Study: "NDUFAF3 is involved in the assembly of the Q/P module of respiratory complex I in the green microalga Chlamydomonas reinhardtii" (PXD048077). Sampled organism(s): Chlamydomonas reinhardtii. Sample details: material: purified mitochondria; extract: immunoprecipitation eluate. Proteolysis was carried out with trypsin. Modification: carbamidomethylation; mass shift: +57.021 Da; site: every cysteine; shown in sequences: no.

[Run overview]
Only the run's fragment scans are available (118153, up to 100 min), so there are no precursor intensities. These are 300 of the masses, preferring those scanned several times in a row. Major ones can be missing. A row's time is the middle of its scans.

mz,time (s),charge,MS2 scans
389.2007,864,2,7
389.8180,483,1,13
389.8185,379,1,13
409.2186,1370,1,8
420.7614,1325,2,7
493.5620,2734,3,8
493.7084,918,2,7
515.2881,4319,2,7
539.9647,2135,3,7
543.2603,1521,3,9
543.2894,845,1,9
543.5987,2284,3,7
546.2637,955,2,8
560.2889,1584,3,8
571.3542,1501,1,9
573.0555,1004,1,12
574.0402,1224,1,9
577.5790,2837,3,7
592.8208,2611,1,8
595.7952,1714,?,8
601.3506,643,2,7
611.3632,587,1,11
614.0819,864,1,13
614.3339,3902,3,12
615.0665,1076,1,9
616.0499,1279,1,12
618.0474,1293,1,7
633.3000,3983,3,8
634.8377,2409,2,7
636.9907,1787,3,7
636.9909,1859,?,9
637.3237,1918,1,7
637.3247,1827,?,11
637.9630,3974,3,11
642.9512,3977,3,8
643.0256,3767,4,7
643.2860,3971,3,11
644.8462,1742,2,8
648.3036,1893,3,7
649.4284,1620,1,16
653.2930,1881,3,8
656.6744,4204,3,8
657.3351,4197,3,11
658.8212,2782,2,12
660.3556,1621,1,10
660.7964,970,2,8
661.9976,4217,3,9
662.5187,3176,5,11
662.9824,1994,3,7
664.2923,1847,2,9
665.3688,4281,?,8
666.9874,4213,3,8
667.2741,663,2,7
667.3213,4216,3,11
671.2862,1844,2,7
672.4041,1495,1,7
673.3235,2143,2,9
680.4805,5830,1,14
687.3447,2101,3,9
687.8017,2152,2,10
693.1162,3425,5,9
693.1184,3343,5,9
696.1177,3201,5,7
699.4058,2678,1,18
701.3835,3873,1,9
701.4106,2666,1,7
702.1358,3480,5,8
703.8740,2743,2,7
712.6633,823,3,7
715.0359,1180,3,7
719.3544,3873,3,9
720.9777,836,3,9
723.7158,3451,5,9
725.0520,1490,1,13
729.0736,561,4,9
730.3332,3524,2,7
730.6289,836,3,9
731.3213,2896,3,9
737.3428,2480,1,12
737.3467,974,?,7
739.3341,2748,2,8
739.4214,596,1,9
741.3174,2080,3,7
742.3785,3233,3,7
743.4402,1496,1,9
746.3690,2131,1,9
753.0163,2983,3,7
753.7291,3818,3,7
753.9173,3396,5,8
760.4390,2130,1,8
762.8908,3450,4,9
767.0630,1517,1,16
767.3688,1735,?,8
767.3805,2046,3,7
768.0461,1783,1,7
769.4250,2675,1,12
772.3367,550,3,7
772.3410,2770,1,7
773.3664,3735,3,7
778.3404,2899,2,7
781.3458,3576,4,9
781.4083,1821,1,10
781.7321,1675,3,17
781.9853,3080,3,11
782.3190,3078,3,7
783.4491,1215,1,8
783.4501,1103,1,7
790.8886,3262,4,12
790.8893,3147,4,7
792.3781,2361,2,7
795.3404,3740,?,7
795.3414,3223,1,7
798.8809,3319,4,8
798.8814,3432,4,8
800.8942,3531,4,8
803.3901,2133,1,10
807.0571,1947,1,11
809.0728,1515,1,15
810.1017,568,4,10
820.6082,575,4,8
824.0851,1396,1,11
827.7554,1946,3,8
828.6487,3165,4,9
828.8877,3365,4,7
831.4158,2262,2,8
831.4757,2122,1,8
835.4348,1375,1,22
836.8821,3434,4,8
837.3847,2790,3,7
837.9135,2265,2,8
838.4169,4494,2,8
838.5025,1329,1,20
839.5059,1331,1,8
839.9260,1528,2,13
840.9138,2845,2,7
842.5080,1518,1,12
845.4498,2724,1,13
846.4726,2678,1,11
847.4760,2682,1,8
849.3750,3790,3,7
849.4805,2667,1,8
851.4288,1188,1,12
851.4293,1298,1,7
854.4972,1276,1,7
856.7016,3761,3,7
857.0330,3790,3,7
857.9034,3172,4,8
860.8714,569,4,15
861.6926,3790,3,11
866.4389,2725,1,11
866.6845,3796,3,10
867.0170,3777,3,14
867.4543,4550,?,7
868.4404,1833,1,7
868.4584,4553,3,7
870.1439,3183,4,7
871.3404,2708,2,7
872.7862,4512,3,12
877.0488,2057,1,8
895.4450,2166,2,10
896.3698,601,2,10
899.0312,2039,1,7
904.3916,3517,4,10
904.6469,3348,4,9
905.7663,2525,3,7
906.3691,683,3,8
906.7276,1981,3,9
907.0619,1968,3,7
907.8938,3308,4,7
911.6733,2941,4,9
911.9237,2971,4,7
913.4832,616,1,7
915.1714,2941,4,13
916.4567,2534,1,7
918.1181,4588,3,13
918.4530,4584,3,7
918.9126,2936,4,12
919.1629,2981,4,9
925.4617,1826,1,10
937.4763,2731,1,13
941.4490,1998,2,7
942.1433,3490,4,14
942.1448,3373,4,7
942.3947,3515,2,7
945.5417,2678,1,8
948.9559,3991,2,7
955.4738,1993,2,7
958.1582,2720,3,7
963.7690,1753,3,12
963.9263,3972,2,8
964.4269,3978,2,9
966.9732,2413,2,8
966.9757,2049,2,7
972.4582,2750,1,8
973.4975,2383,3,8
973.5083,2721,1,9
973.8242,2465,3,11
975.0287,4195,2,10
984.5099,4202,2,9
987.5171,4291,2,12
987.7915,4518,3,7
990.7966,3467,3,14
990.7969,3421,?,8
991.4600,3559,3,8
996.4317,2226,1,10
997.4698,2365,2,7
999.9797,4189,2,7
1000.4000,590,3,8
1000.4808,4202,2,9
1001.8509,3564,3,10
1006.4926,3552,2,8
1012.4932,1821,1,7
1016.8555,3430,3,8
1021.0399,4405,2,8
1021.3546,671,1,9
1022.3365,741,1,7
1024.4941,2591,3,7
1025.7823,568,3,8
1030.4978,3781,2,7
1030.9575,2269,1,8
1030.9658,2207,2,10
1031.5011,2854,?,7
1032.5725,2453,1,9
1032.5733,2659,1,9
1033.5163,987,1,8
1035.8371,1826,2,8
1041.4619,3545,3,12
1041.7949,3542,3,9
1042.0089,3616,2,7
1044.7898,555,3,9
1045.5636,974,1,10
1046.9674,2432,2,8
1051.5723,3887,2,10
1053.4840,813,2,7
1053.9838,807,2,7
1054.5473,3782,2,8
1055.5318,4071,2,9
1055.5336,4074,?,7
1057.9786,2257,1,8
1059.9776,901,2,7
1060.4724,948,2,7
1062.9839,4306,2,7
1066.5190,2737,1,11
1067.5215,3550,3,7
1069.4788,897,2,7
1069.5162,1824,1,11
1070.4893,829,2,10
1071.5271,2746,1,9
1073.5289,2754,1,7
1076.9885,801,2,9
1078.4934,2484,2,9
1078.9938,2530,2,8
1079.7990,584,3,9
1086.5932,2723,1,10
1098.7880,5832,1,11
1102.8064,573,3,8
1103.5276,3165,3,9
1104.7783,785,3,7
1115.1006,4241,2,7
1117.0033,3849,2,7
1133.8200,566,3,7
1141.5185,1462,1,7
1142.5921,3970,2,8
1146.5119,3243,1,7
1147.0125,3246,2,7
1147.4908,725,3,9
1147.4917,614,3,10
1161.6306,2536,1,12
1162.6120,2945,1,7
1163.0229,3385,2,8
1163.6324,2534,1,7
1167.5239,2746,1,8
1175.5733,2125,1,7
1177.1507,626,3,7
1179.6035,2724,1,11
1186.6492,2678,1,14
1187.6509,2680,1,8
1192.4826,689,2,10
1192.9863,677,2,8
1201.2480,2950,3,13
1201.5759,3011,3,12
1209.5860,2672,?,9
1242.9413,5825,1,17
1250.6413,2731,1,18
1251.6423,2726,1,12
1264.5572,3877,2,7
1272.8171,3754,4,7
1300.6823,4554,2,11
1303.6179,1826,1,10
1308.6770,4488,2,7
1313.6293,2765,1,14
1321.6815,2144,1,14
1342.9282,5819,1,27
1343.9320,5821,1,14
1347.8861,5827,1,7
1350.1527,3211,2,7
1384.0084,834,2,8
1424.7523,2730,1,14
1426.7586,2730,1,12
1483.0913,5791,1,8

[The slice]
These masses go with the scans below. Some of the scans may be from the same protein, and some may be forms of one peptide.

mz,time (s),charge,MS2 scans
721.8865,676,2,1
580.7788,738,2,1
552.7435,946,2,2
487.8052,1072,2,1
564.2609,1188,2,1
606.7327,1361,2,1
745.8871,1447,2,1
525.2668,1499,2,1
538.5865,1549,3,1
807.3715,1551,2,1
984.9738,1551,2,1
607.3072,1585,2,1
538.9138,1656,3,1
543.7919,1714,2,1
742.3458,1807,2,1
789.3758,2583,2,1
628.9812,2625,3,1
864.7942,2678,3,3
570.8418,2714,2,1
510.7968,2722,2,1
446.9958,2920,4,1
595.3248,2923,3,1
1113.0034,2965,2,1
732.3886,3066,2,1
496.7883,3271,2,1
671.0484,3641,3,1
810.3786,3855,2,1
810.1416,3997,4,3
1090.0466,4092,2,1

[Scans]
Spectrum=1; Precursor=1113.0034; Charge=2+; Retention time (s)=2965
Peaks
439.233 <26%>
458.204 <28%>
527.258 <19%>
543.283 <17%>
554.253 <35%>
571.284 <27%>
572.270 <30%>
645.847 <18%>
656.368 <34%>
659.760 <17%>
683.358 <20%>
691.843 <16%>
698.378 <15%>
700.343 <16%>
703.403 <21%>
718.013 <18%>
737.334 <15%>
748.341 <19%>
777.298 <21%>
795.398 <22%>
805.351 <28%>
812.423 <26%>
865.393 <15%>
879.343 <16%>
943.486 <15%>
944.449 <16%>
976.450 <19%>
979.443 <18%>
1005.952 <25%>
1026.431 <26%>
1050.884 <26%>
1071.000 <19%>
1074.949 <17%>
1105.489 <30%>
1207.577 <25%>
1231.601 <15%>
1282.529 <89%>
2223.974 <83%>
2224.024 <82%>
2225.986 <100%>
Annotation: 458.204 -> b4, 554.253 -> b5-NH3, 571.284 -> b5, 748.341 -> y6, 795.398 -> b7-NH3, 805.351 -> y7, 812.423 -> b7, 1282.529 -> y11
Candidate: NTQNLLQMPYGCGEQNMAR [0.90]

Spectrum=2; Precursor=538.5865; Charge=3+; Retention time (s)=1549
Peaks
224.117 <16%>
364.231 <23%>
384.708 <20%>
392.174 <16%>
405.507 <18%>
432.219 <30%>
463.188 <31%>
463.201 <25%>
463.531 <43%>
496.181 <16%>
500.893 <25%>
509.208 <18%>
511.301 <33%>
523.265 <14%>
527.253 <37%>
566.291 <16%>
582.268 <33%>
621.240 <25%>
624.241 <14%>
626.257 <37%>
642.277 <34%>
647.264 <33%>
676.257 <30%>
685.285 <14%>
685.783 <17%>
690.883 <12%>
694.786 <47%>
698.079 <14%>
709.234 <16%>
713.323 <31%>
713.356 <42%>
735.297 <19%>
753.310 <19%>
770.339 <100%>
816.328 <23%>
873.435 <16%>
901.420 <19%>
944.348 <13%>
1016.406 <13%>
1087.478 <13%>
Annotation: 364.231 -> b3, 463.188 -> y12(3+), 511.301 -> b4, 527.253 -> y4, 642.277 -> y5, 685.285 -> y12-H2O(2+), 685.783 -> y12-H2O(2+)+i, 713.323 -> y6, 713.356 -> b6, 753.310 -> y7-NH3, 770.339 -> y7, 901.420 -> b8, 1016.406 -> y9, 1087.478 -> b10
Candidate: LIHFSDMGADENHK [0.99]

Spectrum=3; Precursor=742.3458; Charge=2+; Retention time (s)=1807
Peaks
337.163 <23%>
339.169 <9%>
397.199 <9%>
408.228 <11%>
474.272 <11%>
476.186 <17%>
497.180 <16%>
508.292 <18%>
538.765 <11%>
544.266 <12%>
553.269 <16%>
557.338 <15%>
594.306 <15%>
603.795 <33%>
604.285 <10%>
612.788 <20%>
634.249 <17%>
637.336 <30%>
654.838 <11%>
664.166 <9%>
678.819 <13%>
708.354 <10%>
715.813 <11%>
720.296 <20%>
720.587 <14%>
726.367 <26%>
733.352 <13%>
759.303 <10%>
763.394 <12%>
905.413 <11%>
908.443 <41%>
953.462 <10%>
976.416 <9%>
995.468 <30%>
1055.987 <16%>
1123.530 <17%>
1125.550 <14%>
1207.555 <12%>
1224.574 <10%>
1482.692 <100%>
Annotation: 508.292 -> y4, 553.269 -> y10-H2O(2+), 603.795 -> y11-H2O(2+), 604.285 -> y11-NH3(2+), 612.788 -> y11(2+), 637.336 -> y5, 708.354 -> y6, 733.352 -> precursor-H2O(2+), 759.303 -> b8-NH3, 908.443 -> y8, 976.416 -> b10, 995.468 -> y9, 1123.530 -> y10, 1207.555 -> y11-NH3, 1224.574 -> y11
Candidate: AGMTQSEAAEFVSR [0.99]

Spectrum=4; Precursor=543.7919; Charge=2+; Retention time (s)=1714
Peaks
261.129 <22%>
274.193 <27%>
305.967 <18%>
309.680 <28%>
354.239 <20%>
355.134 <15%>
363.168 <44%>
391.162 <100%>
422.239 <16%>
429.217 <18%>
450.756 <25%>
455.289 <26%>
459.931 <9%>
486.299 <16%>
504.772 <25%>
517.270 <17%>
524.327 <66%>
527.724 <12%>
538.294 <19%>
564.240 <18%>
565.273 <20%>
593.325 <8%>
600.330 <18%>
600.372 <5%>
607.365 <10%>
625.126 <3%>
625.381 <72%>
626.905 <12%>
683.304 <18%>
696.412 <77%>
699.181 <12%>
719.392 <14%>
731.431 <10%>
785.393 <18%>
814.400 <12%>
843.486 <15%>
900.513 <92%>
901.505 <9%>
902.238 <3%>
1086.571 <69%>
Annotation: 363.168 -> a4, 391.162 -> b4, 422.239 -> y7(2+), 450.756 -> y8(2+), 524.327 -> y4, 607.365 -> y5-H2O, 625.381 -> y5, 696.412 -> y6, 843.486 -> y7, 900.513 -> y8, 1086.571 -> precursor
Candidate: DAGFATHLVR [0.99]

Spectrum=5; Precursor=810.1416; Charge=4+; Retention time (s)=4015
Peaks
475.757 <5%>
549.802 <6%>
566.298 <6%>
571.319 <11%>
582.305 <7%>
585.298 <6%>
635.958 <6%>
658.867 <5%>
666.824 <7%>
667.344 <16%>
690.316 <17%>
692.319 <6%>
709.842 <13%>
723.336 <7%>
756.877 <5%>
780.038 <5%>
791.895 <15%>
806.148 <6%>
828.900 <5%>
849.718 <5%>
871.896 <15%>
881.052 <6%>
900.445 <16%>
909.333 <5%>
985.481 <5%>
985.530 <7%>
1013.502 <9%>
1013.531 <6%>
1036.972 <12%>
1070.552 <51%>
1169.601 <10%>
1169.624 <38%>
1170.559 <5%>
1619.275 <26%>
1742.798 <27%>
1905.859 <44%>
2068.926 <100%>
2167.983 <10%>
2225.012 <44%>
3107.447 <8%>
Annotation: 566.298 -> y6, 585.298 -> y11(2+), 667.344 -> y7, 900.445 -> b8, 1169.601 -> y11, 1619.275 -> precursor(2+), 3107.447 -> y28-NH3
Candidate: ISRVEAEDVGVYYCAN[Deamidated]LQELPYTFGGGTK [0.30]; ISRVEAEDVGVYYCANLQ[Deamidated]ELPYTFGGGTK [0.15]; ISRVEAEDVGVYYCANLQELPYTFGGGTK isolated at M+1 [0.10]

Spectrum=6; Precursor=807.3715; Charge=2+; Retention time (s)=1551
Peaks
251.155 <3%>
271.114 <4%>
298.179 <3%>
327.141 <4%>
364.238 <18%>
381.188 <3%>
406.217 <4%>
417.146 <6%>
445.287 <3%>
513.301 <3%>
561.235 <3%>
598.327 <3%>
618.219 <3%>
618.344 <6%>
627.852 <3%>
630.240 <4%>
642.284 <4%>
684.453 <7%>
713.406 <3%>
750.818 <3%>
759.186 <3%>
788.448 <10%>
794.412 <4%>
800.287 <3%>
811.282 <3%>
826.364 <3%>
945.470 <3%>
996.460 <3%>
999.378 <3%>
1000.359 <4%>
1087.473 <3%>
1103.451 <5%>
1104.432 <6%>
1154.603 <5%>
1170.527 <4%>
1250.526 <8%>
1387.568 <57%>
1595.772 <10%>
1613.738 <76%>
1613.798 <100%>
Same neutral mass as scan 2, at another charge and at about the same time. Shared peaks include scan 2's b3, b10 and y5.
Annotation: 364.238 -> b3, 381.188 -> y3-NH3, 598.327 -> b5, 642.284 -> y5, 750.818 -> y13(2+), 999.378 -> y9-NH3, 1087.473 -> b10, 1103.451 -> y10, 1250.526 -> y11, 1387.568 -> y12, 1613.738 -> precursor
Candidate: LIHFSDMGADENHK [0.99]

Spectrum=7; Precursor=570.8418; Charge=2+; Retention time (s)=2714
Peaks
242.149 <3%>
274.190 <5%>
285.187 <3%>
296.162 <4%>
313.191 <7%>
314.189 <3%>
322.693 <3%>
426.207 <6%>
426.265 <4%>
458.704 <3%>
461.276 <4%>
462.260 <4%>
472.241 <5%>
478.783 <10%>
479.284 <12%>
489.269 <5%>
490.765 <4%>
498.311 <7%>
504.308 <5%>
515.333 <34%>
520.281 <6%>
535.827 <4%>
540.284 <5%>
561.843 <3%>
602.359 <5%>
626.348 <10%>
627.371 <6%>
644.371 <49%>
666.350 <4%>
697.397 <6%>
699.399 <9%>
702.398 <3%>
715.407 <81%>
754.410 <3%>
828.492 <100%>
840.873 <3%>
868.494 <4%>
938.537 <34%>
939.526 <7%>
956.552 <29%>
Annotation: 242.149 -> internal-LQ, 274.190 -> y2, 285.187 -> a3, 296.162 -> b3-NH3, 313.191 -> b3, 322.693 -> y5(2+), 426.265 -> b4, 478.783 -> y8(2+), 498.311 -> y4-NH3, 515.333 -> y4, 561.843 -> precursor-H2O(2+), 626.348 -> b6, 644.371 -> y5, 697.397 -> y6-H2O, 715.407 -> y6, 754.410 -> b7, 828.492 -> y7, 938.537 -> y8-H2O, 939.526 -> y8-NH3, 956.552 -> y8
Candidate: ALQLAEQIVR [0.99]

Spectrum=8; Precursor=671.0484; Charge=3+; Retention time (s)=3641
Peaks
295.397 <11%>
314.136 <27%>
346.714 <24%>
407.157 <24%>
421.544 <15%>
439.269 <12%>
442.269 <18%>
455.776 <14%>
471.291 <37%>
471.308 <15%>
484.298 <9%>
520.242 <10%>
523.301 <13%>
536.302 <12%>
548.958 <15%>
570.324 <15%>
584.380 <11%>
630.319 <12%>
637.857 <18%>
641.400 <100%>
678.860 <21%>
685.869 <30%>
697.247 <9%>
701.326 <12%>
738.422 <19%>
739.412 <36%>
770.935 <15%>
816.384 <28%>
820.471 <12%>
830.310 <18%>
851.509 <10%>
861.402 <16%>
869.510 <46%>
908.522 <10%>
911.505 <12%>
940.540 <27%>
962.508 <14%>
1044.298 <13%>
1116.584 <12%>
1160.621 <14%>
Annotation: 407.157 -> internal-GYAD, 442.269 -> b4, 471.291 -> y4, 536.302 -> b11(2+), 584.380 -> y5, 641.400 -> y6, 685.869 -> b14(2+), 738.422 -> b8, 770.935 -> b16(2+), 820.471 -> b17(2+), 851.509 -> b9, 869.510 -> y8, 908.522 -> b10, 940.540 -> y9, 1160.621 -> y11
Candidate: DKVVPAGALGYADLGIVPQK [0.99]

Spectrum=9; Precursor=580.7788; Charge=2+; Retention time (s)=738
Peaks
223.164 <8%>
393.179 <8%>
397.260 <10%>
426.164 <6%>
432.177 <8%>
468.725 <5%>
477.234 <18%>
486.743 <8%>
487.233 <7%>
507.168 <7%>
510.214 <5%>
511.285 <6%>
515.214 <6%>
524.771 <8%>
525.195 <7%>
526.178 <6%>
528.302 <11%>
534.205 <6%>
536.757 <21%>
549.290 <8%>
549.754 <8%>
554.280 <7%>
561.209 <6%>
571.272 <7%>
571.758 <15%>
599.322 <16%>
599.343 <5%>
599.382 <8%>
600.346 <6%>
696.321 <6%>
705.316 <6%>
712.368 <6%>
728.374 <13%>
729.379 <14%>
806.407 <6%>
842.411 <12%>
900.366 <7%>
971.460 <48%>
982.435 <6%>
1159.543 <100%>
Annotation: 397.260 -> y3, 432.177 -> b4, 477.234 -> y8-H2O(2+), 528.302 -> y4, 536.757 -> y9(2+), 561.209 -> b5, 571.272 -> precursor-H2O(2+), 571.758 -> precursor-NH3(2+), 599.343 -> y5, 600.346 -> y5+i, 728.374 -> y6, 729.379 -> y6+i, 842.411 -> y7, 900.366 -> b8, 971.460 -> y8, 1159.543 -> precursor
Candidate: STENEAMHLK isolated at M+1 [0.99]

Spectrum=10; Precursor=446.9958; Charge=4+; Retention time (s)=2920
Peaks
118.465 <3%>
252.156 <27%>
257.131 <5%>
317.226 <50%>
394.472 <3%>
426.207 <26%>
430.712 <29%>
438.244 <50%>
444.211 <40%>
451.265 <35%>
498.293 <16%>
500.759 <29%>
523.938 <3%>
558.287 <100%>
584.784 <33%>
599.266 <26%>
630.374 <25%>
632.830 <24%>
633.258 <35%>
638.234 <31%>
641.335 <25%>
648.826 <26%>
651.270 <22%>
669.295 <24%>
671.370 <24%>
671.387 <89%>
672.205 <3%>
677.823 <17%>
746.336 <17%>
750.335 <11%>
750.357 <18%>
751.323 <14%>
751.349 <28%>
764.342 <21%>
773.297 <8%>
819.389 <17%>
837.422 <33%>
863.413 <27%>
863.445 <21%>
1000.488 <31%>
Annotation: no ion series assigned
Candidate: no confident match

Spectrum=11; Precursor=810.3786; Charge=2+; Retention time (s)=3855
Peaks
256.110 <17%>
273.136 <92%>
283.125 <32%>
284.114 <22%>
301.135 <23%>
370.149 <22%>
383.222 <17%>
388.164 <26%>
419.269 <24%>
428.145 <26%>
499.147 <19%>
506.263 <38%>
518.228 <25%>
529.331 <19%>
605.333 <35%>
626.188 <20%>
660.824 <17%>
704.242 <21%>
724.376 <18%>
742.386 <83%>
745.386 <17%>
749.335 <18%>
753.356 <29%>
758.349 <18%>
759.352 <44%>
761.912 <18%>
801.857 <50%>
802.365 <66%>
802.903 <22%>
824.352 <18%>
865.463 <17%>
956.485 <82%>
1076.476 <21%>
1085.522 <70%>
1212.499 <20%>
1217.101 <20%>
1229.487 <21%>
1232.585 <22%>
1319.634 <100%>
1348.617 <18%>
Annotation: 273.136 -> a2, 301.135 -> b2, 370.149 -> b3-H2O, 388.164 -> b3, 506.263 -> y4, 605.333 -> y5, 724.376 -> y6-H2O, 742.386 -> y6, 753.356 -> y12(2+), 801.857 -> precursor-NH3(2+), 802.365 -> precursor-NH3(2+)+i, 956.485 -> y8, 1085.522 -> y9, 1212.499 -> b10-NH3, 1232.585 -> y10, 1319.634 -> y11
Candidate: NWSFEDVHVDFPK [0.99]

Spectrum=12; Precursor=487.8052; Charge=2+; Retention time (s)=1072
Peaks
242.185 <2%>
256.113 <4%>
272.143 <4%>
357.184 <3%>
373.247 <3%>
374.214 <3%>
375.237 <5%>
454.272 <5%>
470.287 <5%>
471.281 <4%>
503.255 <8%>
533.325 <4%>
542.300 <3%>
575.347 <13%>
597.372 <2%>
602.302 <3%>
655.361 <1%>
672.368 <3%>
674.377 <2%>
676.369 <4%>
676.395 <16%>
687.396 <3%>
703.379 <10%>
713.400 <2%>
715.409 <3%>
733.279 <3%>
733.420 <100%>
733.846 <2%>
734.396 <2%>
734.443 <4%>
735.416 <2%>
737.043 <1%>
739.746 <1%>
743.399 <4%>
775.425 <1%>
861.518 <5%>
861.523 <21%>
Annotation: 242.185 -> b2, 375.237 -> y3, 471.281 -> y4-NH3, 575.347 -> y5, 676.395 -> y6, 687.396 -> b7, 715.409 -> y7-H2O, 733.420 -> y7, 861.518 -> y8
Candidate: IKGTSLSIR [0.99]

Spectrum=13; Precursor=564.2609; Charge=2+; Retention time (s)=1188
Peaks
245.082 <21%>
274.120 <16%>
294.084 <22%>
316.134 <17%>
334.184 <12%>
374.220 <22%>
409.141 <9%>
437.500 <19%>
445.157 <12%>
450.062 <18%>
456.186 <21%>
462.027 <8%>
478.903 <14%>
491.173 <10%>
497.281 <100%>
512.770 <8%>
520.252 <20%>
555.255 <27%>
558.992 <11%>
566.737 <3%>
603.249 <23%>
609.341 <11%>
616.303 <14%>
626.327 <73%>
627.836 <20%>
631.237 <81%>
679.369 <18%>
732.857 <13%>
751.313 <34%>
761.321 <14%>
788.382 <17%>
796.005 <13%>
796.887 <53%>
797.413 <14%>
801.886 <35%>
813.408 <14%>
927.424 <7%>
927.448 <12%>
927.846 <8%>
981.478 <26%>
Annotation: 497.281 -> y5, 555.255 -> precursor-H2O(2+), 626.327 -> y6, 631.237 -> b5, 927.424 -> y8
Candidate: AEDWEPPAGR [0.90]

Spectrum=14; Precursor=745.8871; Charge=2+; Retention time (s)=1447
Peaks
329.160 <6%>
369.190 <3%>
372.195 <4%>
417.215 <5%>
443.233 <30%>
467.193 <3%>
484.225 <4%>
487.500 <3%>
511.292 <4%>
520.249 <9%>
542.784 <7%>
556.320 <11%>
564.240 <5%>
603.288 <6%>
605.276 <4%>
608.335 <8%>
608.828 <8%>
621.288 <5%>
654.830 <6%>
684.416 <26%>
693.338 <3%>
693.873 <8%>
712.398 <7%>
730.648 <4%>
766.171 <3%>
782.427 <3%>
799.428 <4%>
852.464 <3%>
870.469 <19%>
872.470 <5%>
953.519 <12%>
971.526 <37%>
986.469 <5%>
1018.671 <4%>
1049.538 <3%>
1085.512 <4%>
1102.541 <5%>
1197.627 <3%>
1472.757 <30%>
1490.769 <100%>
Annotation: 369.190 -> y4-NH3, 417.215 -> internal-LMTA, 443.233 -> y5, 520.249 -> b5, 542.784 -> y11-H2O(2+), 556.320 -> y6, 603.288 -> b6-H2O, 608.335 -> y12(2+), 621.288 -> b6, 684.416 -> y7, 782.427 -> y8-NH3, 799.428 -> y8, 852.464 -> y9-H2O, 870.469 -> y9, 953.519 -> y10-H2O, 971.526 -> y10, 1197.627 -> y12-H2O, 1490.769 -> precursor
Candidate: SSTLMTADKLGPGGR [0.99]

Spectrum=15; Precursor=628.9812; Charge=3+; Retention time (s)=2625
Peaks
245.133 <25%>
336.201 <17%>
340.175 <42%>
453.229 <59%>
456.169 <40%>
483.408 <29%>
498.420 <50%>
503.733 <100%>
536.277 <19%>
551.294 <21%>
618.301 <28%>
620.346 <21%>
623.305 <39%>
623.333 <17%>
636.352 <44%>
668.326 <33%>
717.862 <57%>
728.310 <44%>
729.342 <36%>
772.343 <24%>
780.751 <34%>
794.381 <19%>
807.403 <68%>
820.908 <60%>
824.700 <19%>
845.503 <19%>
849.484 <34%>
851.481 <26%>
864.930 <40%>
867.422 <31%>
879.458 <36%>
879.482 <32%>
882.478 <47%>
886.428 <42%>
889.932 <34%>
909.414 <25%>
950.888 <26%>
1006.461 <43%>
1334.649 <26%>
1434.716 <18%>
Annotation: 245.133 -> b2, 340.175 -> y5(2+), 503.733 -> y8(2+), 551.294 -> y4, 623.305 -> precursor-NH3(3+), 794.381 -> y6, 820.908 -> y14(2+), 851.481 -> a8, 879.482 -> b8, 886.428 -> y15(2+), 909.414 -> y7, 1006.461 -> y8, 1334.649 -> b12
Candidate: LMLADHVVPDDQVYNR [0.90]

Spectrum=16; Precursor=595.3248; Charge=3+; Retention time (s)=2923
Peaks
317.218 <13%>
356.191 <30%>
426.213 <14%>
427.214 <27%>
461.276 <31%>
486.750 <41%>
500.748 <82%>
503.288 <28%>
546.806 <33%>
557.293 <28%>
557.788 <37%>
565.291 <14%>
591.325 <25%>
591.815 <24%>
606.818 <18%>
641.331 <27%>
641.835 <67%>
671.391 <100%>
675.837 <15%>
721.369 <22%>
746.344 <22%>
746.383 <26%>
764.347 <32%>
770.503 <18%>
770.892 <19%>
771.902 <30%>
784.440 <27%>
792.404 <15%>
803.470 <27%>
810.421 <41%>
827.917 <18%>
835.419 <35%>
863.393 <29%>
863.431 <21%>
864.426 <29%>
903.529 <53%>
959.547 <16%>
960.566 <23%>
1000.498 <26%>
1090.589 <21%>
Annotation: 317.218 -> y3, 426.213 -> internal-PAWA, 461.276 -> y8(2+), 500.748 -> b8(2+), 503.288 -> y4, 557.293 -> b9(2+), 641.331 -> b11(2+), 671.391 -> y6, 746.344 -> b6-H2O, 764.347 -> b6, 810.421 -> b14-H2O(2+), 863.431 -> b7, 1000.498 -> b8
Candidate: IYRDDTVHLPAWAVK [0.90]

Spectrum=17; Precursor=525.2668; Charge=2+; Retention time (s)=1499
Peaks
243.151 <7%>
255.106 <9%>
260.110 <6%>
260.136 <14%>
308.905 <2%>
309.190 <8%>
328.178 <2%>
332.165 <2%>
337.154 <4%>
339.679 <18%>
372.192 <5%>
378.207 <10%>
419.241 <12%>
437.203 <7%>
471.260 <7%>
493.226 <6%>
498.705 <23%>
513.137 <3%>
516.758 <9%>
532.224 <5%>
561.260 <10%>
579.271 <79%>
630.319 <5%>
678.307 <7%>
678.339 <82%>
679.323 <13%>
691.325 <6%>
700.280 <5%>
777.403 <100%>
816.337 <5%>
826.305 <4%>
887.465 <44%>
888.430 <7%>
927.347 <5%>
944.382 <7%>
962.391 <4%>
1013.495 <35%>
Annotation: 255.106 -> b3-H2O, 339.679 -> y5(2+), 372.192 -> b4, 419.241 -> y3, 471.260 -> b5, 516.758 -> precursor-NH3(2+), 561.260 -> y4-H2O, 579.271 -> y4, 678.339 -> y5, 777.403 -> y6, 888.430 -> y7-NH3
Candidate: GSQVVCPFR [0.99]

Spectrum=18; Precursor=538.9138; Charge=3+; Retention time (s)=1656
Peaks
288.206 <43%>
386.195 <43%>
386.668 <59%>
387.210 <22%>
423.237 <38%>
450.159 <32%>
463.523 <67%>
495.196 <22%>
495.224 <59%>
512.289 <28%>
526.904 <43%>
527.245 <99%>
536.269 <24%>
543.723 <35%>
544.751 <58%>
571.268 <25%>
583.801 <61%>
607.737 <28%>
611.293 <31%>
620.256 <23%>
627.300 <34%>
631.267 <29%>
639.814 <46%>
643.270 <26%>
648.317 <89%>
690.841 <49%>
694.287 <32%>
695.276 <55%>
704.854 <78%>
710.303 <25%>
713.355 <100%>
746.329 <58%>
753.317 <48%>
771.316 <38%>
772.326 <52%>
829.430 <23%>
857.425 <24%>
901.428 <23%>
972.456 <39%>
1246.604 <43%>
Annotation: no ion series assigned
Candidate: not identified

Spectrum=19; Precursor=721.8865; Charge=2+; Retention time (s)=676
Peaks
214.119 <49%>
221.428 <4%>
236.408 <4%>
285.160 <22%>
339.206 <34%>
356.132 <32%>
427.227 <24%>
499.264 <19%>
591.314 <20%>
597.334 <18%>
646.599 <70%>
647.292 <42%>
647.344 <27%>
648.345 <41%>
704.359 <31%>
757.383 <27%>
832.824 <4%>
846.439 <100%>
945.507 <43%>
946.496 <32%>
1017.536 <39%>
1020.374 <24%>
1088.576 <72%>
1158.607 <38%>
Annotation: 214.119 -> b3, 285.160 -> b4, 427.227 -> b6, 597.334 -> b8, 647.344 -> y6, 704.359 -> y7, 757.383 -> y8-H2O, 846.439 -> y9, 945.507 -> y10, 1158.607 -> y13
Candidate: AAAAAAAVAAGGEEGKK [0.90]

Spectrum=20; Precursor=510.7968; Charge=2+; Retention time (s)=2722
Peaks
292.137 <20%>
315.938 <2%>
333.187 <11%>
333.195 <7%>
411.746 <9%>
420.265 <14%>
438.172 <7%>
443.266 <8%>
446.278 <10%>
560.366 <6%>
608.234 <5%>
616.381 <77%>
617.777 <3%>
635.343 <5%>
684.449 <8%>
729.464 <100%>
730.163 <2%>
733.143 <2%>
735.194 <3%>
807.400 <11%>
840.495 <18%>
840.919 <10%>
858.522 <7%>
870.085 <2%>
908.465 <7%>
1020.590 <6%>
Annotation: 333.187 -> y3, 420.265 -> y8-H2O(2+), 446.278 -> y4, 616.381 -> y6, 729.464 -> y7, 840.495 -> y8-NH3, 1020.590 -> precursor
Candidate: YQIGLLSAR [0.98]

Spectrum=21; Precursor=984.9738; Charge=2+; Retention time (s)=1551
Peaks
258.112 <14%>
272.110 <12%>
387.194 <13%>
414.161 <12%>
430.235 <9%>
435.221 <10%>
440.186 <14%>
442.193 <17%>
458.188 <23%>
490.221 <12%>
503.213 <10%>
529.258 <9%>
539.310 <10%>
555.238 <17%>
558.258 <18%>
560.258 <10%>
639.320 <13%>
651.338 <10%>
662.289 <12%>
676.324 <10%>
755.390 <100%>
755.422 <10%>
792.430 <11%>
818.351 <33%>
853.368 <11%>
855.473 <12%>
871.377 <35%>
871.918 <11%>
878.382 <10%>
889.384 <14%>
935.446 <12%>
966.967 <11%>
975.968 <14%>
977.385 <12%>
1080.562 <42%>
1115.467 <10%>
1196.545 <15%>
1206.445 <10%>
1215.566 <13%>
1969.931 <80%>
Annotation: 430.235 -> y4, 651.338 -> internal-PEVPVE, 755.390 -> y7, 818.351 -> b9, 871.377 -> b10-H2O, 889.384 -> b10, 935.446 -> y19(2+), 975.968 -> precursor-H2O(2+), 1080.562 -> y10, 1115.467 -> b12, 1196.545 -> b13-H2O
Candidate: VEGEAASSSAPEVPVEEPGK [0.90]

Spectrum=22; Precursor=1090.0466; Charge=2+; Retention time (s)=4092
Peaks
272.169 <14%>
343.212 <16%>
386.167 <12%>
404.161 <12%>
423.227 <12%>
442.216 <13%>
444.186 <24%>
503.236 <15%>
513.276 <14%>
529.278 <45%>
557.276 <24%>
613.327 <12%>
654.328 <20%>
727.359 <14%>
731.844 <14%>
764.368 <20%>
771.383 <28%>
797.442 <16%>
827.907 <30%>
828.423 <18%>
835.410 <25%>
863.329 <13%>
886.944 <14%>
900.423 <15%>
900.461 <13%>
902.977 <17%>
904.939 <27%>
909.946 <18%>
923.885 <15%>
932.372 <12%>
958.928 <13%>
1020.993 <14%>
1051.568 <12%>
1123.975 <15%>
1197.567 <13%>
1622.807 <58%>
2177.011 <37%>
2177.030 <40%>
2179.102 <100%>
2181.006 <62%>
Annotation: 343.212 -> y3, 386.167 -> internal-EQAG, 529.278 -> a5, 557.276 -> b5, 654.328 -> b6, 771.383 -> y8, 900.423 -> y9, 1622.807 -> y17, 2179.102 -> precursor
Candidate: LADAWPAVLDGAVEQAGGDPAR [0.90]

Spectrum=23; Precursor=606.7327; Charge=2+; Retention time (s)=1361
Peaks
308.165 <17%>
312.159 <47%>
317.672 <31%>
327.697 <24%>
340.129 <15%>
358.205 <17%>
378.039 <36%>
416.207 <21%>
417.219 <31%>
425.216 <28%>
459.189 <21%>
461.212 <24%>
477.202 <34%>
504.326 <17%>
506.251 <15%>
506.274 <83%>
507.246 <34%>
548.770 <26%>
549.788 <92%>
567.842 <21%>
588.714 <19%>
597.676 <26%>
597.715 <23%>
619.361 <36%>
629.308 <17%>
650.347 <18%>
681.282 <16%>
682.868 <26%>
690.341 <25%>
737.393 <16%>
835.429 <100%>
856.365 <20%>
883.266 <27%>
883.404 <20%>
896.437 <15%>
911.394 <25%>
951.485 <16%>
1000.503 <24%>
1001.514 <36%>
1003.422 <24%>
Annotation: no ion series assigned
Candidate: no confident match

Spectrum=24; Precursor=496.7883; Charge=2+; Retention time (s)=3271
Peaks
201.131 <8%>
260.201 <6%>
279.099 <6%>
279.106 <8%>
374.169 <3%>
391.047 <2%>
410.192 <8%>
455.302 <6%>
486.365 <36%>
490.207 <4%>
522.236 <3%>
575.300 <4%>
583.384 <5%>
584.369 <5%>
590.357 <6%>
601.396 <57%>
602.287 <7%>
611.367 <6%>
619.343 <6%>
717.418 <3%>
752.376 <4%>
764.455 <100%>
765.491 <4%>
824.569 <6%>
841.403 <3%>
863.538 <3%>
Annotation: 260.201 -> y2, 279.099 -> internal-YD, 374.169 -> b3-H2O, 486.365 -> y4, 583.384 -> y5-H2O, 584.369 -> y5-NH3, 601.396 -> y5, 602.287 -> b5-H2O, 764.455 -> y6, 863.538 -> y7
Candidate: EVYDLLLK [0.99]

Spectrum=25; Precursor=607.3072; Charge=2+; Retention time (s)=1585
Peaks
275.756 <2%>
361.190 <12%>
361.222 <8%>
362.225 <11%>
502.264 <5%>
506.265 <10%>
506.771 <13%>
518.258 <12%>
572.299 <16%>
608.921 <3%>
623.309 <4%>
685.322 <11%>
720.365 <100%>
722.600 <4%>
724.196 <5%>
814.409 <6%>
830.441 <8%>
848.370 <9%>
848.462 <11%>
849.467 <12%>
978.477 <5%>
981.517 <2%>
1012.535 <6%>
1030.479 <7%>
Annotation: 361.222 -> y3, 506.265 -> y8(2+), 623.309 -> y5, 720.365 -> y6, 830.441 -> y7-H2O, 848.462 -> y7
Candidate: AMYKPFDSVR [0.99]

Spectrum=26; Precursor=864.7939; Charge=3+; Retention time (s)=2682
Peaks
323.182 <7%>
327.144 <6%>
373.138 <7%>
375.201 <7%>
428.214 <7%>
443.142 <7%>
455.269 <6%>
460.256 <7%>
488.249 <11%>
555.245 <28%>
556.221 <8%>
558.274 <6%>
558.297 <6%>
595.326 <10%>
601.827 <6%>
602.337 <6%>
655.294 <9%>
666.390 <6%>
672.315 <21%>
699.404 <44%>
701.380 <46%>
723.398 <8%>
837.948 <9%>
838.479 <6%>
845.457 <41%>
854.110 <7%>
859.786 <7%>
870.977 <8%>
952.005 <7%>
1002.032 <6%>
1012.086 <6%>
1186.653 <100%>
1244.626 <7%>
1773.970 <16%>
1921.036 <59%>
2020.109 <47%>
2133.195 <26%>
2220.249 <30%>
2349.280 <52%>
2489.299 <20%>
Annotation: 373.138 -> b3, 375.201 -> internal-FVQ, 443.142 -> b4-NH3, 555.245 -> b5-H2O, 556.221 -> b5-NH3, 655.294 -> b6-NH3, 672.315 -> b6, 701.380 -> y6, 723.398 -> y12(2+), 837.948 -> y14(2+), 952.005 -> y16-H2O(2+), 1002.032 -> y17-NH3(2+), 1773.970 -> y15, 1921.036 -> y16, 2020.109 -> y17, 2133.195 -> y18, 2220.249 -> y19, 2349.280 -> y20
Candidate: NEESLVFVQTDKPIYKPEQTVK [0.90]

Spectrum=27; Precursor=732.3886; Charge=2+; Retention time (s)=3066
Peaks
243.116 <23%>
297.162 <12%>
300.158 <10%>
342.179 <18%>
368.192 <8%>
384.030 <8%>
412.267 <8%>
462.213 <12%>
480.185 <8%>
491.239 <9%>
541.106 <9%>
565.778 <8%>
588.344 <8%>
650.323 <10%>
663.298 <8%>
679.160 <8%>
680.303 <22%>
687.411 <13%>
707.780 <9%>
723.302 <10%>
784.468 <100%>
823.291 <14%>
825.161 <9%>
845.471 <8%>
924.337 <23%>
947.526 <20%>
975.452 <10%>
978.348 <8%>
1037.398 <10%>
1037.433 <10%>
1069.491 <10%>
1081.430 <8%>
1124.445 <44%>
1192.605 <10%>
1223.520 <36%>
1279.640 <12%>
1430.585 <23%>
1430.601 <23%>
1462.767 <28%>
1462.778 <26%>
Annotation: 368.192 -> b5-H2O, 412.267 -> y4-H2O, 588.344 -> y6, 680.303 -> b7, 687.411 -> y7, 784.468 -> y8, 947.526 -> y9, 1192.605 -> y12, 1279.640 -> y13
Candidate: ALSGGMYPVSAALAR [0.90]

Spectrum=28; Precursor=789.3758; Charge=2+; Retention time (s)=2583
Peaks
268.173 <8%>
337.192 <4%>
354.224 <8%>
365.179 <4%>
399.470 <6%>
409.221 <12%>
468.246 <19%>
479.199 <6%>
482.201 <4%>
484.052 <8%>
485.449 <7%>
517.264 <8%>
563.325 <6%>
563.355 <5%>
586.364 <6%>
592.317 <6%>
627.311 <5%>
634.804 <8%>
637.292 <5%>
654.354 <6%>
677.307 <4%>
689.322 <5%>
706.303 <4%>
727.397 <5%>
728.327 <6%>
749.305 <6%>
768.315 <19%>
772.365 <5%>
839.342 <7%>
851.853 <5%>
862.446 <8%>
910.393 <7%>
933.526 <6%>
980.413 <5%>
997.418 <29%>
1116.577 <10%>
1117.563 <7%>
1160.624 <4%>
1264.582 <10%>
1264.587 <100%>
Annotation: 409.221 -> y3, 468.246 -> b5, 563.325 -> b6-H2O, 768.315 -> y6, 839.342 -> y7, 910.393 -> y8, 997.418 -> y9, 1264.582 -> y12
Candidate: EALPGLSAAEDDYAR [0.99]

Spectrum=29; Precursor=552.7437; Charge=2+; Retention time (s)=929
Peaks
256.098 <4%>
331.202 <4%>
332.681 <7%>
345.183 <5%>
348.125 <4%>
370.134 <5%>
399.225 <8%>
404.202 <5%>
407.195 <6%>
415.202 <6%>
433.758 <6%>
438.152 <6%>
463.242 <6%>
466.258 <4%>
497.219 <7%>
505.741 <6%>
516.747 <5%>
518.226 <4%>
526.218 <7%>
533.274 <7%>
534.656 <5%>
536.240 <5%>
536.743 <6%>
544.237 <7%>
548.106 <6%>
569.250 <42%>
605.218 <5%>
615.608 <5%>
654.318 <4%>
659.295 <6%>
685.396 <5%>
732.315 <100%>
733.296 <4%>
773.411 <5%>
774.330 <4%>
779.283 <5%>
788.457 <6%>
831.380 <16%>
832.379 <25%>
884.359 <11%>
Annotation: 518.226 -> b5-H2O, 536.240 -> b5, 544.237 -> precursor-NH3(2+), 569.250 -> y4, 732.315 -> y5, 831.380 -> y6
Candidate: DSAVYYCAR [0.65]

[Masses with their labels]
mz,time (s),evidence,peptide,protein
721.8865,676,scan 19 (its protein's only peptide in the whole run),AAAAAAAVAAGGEEGKK,Uncharacterized protein (A0A2K3CX83) (rests on one peptide)
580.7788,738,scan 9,STENEAMHLK isolated at M+1,Putative NADH:ubiquinone oxidoreductase 39 kDa subunit (Q6V506)
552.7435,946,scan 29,DSAVYYCAR (uncertain),-
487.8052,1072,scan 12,IKGTSLSIR,"A2M of Bos taurus, a contaminant"
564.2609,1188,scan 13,AEDWEPPAGR,RSP4
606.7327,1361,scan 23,not assigned,-
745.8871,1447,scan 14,SSTLMTADKLGPGGR,Putative NADH:ubiquinone oxidoreductase 39 kDa subunit (Q6V506)
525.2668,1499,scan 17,GSQVVCPFR,Putative NADH:ubiquinone oxidoreductase 39 kDa subunit (Q6V506)
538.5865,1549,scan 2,LIHFSDMGADENHK,Putative NADH:ubiquinone oxidoreductase 39 kDa subunit (Q6V506)
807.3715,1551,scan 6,LIHFSDMGADENHK,Putative NADH:ubiquinone oxidoreductase 39 kDa subunit (Q6V506)
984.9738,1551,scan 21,VEGEAASSSAPEVPVEEPGK,RSP4
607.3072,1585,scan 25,AMYKPFDSVR,Putative NADH:ubiquinone oxidoreductase 39 kDa subunit (Q6V506)
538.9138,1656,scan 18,not assigned,-
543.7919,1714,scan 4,DAGFATHLVR,3-hydroxyisobutyryl-CoA hydrolase (A8J8Y6)
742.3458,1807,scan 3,AGMTQSEAAEFVSR,Enoyl-CoA hydratase (A0A2K3E1B3)
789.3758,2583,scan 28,EALPGLSAAEDDYAR,Uncharacterized protein (A0A2K3E5X9)
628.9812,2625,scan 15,LMLADHVVPDDQVYNR,Enoyl-CoA hydratase (A0A2K3E1B3)
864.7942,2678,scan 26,NEESLVFVQTDKPIYKPEQTVK,"A2M of Bos taurus, a contaminant"
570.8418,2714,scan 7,ALQLAEQIVR,Enoyl-CoA hydratase (A0A2K3E1B3)
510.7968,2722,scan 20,YQIGLLSAR,Cytochrome b5 domain-containing protein 1 (A0A2K3DCN8)
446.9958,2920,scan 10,not assigned,-
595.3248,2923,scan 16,IYRDDTVHLPAWAVK,Putative NADH:ubiquinone oxidoreductase 39 kDa subunit (Q6V506)
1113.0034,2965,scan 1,NTQNLLQMPYGCGEQNMAR,"A2M of Bos taurus, a contaminant"
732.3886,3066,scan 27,ALSGGMYPVSAALAR,Ornithine aminotransferase (A8JFR4)
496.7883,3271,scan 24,EVYDLLLK,Putative NADH:ubiquinone oxidoreductase 39 kDa subunit (Q6V506)
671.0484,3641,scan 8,DKVVPAGALGYADLGIVPQK,Putative NADH:ubiquinone oxidoreductase 39 kDa subunit (Q6V506)
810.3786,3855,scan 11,NWSFEDVHVDFPK,Putative NADH:ubiquinone oxidoreductase 39 kDa subunit (Q6V506)
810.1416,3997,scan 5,ISRVEAEDVGVYYCAN[Deamidated]LQELPYTFGGGTK (only a guess),-
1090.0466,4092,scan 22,LADAWPAVLDGAVEQAGGDPAR,Uncharacterized protein (A0A2K3E5X9)

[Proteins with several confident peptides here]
- Scans 1, 12 and 26: 3 peptides of Alpha-2-macroglobulin (A2M, Q7SIH1, Bos taurus), a common contaminant. These scans cover residues 124-145, 414-422 and 998-1016 of its 1510 residues.
- Scans 2, 6, 8, 9, 11, 14, 16, 17, 24 and 25: 9 peptides of Putative NADH:ubiquinone oxidoreductase 39 kDa subunit (CHLRE_10g434450v5, Q6V506). These scans cover residues 34-48, 77-95, 139-151, 166-179, 277-284, 288-312 and 336-355 of its 397 residues.
- Scans 3, 7 and 15: 3 peptides of Enoyl-CoA hydratase (CHLRE_02g091850v5, A0A2K3E1B3). These scans cover residues 182-195 and 286-311 of its 370 residues.
- Scans 13 and 21: 2 peptides of Flagellar radial spoke protein 4 (RSP4, Q01656). These scans cover residues 192-211 and 302-311 of its 465 residues.
- Scans 22 and 28: 2 peptides of Uncharacterized protein (CHLRE_01g017650v5, A0A2K3E5X9). These scans cover residues 24-45 and 57-71 of its 274 residues.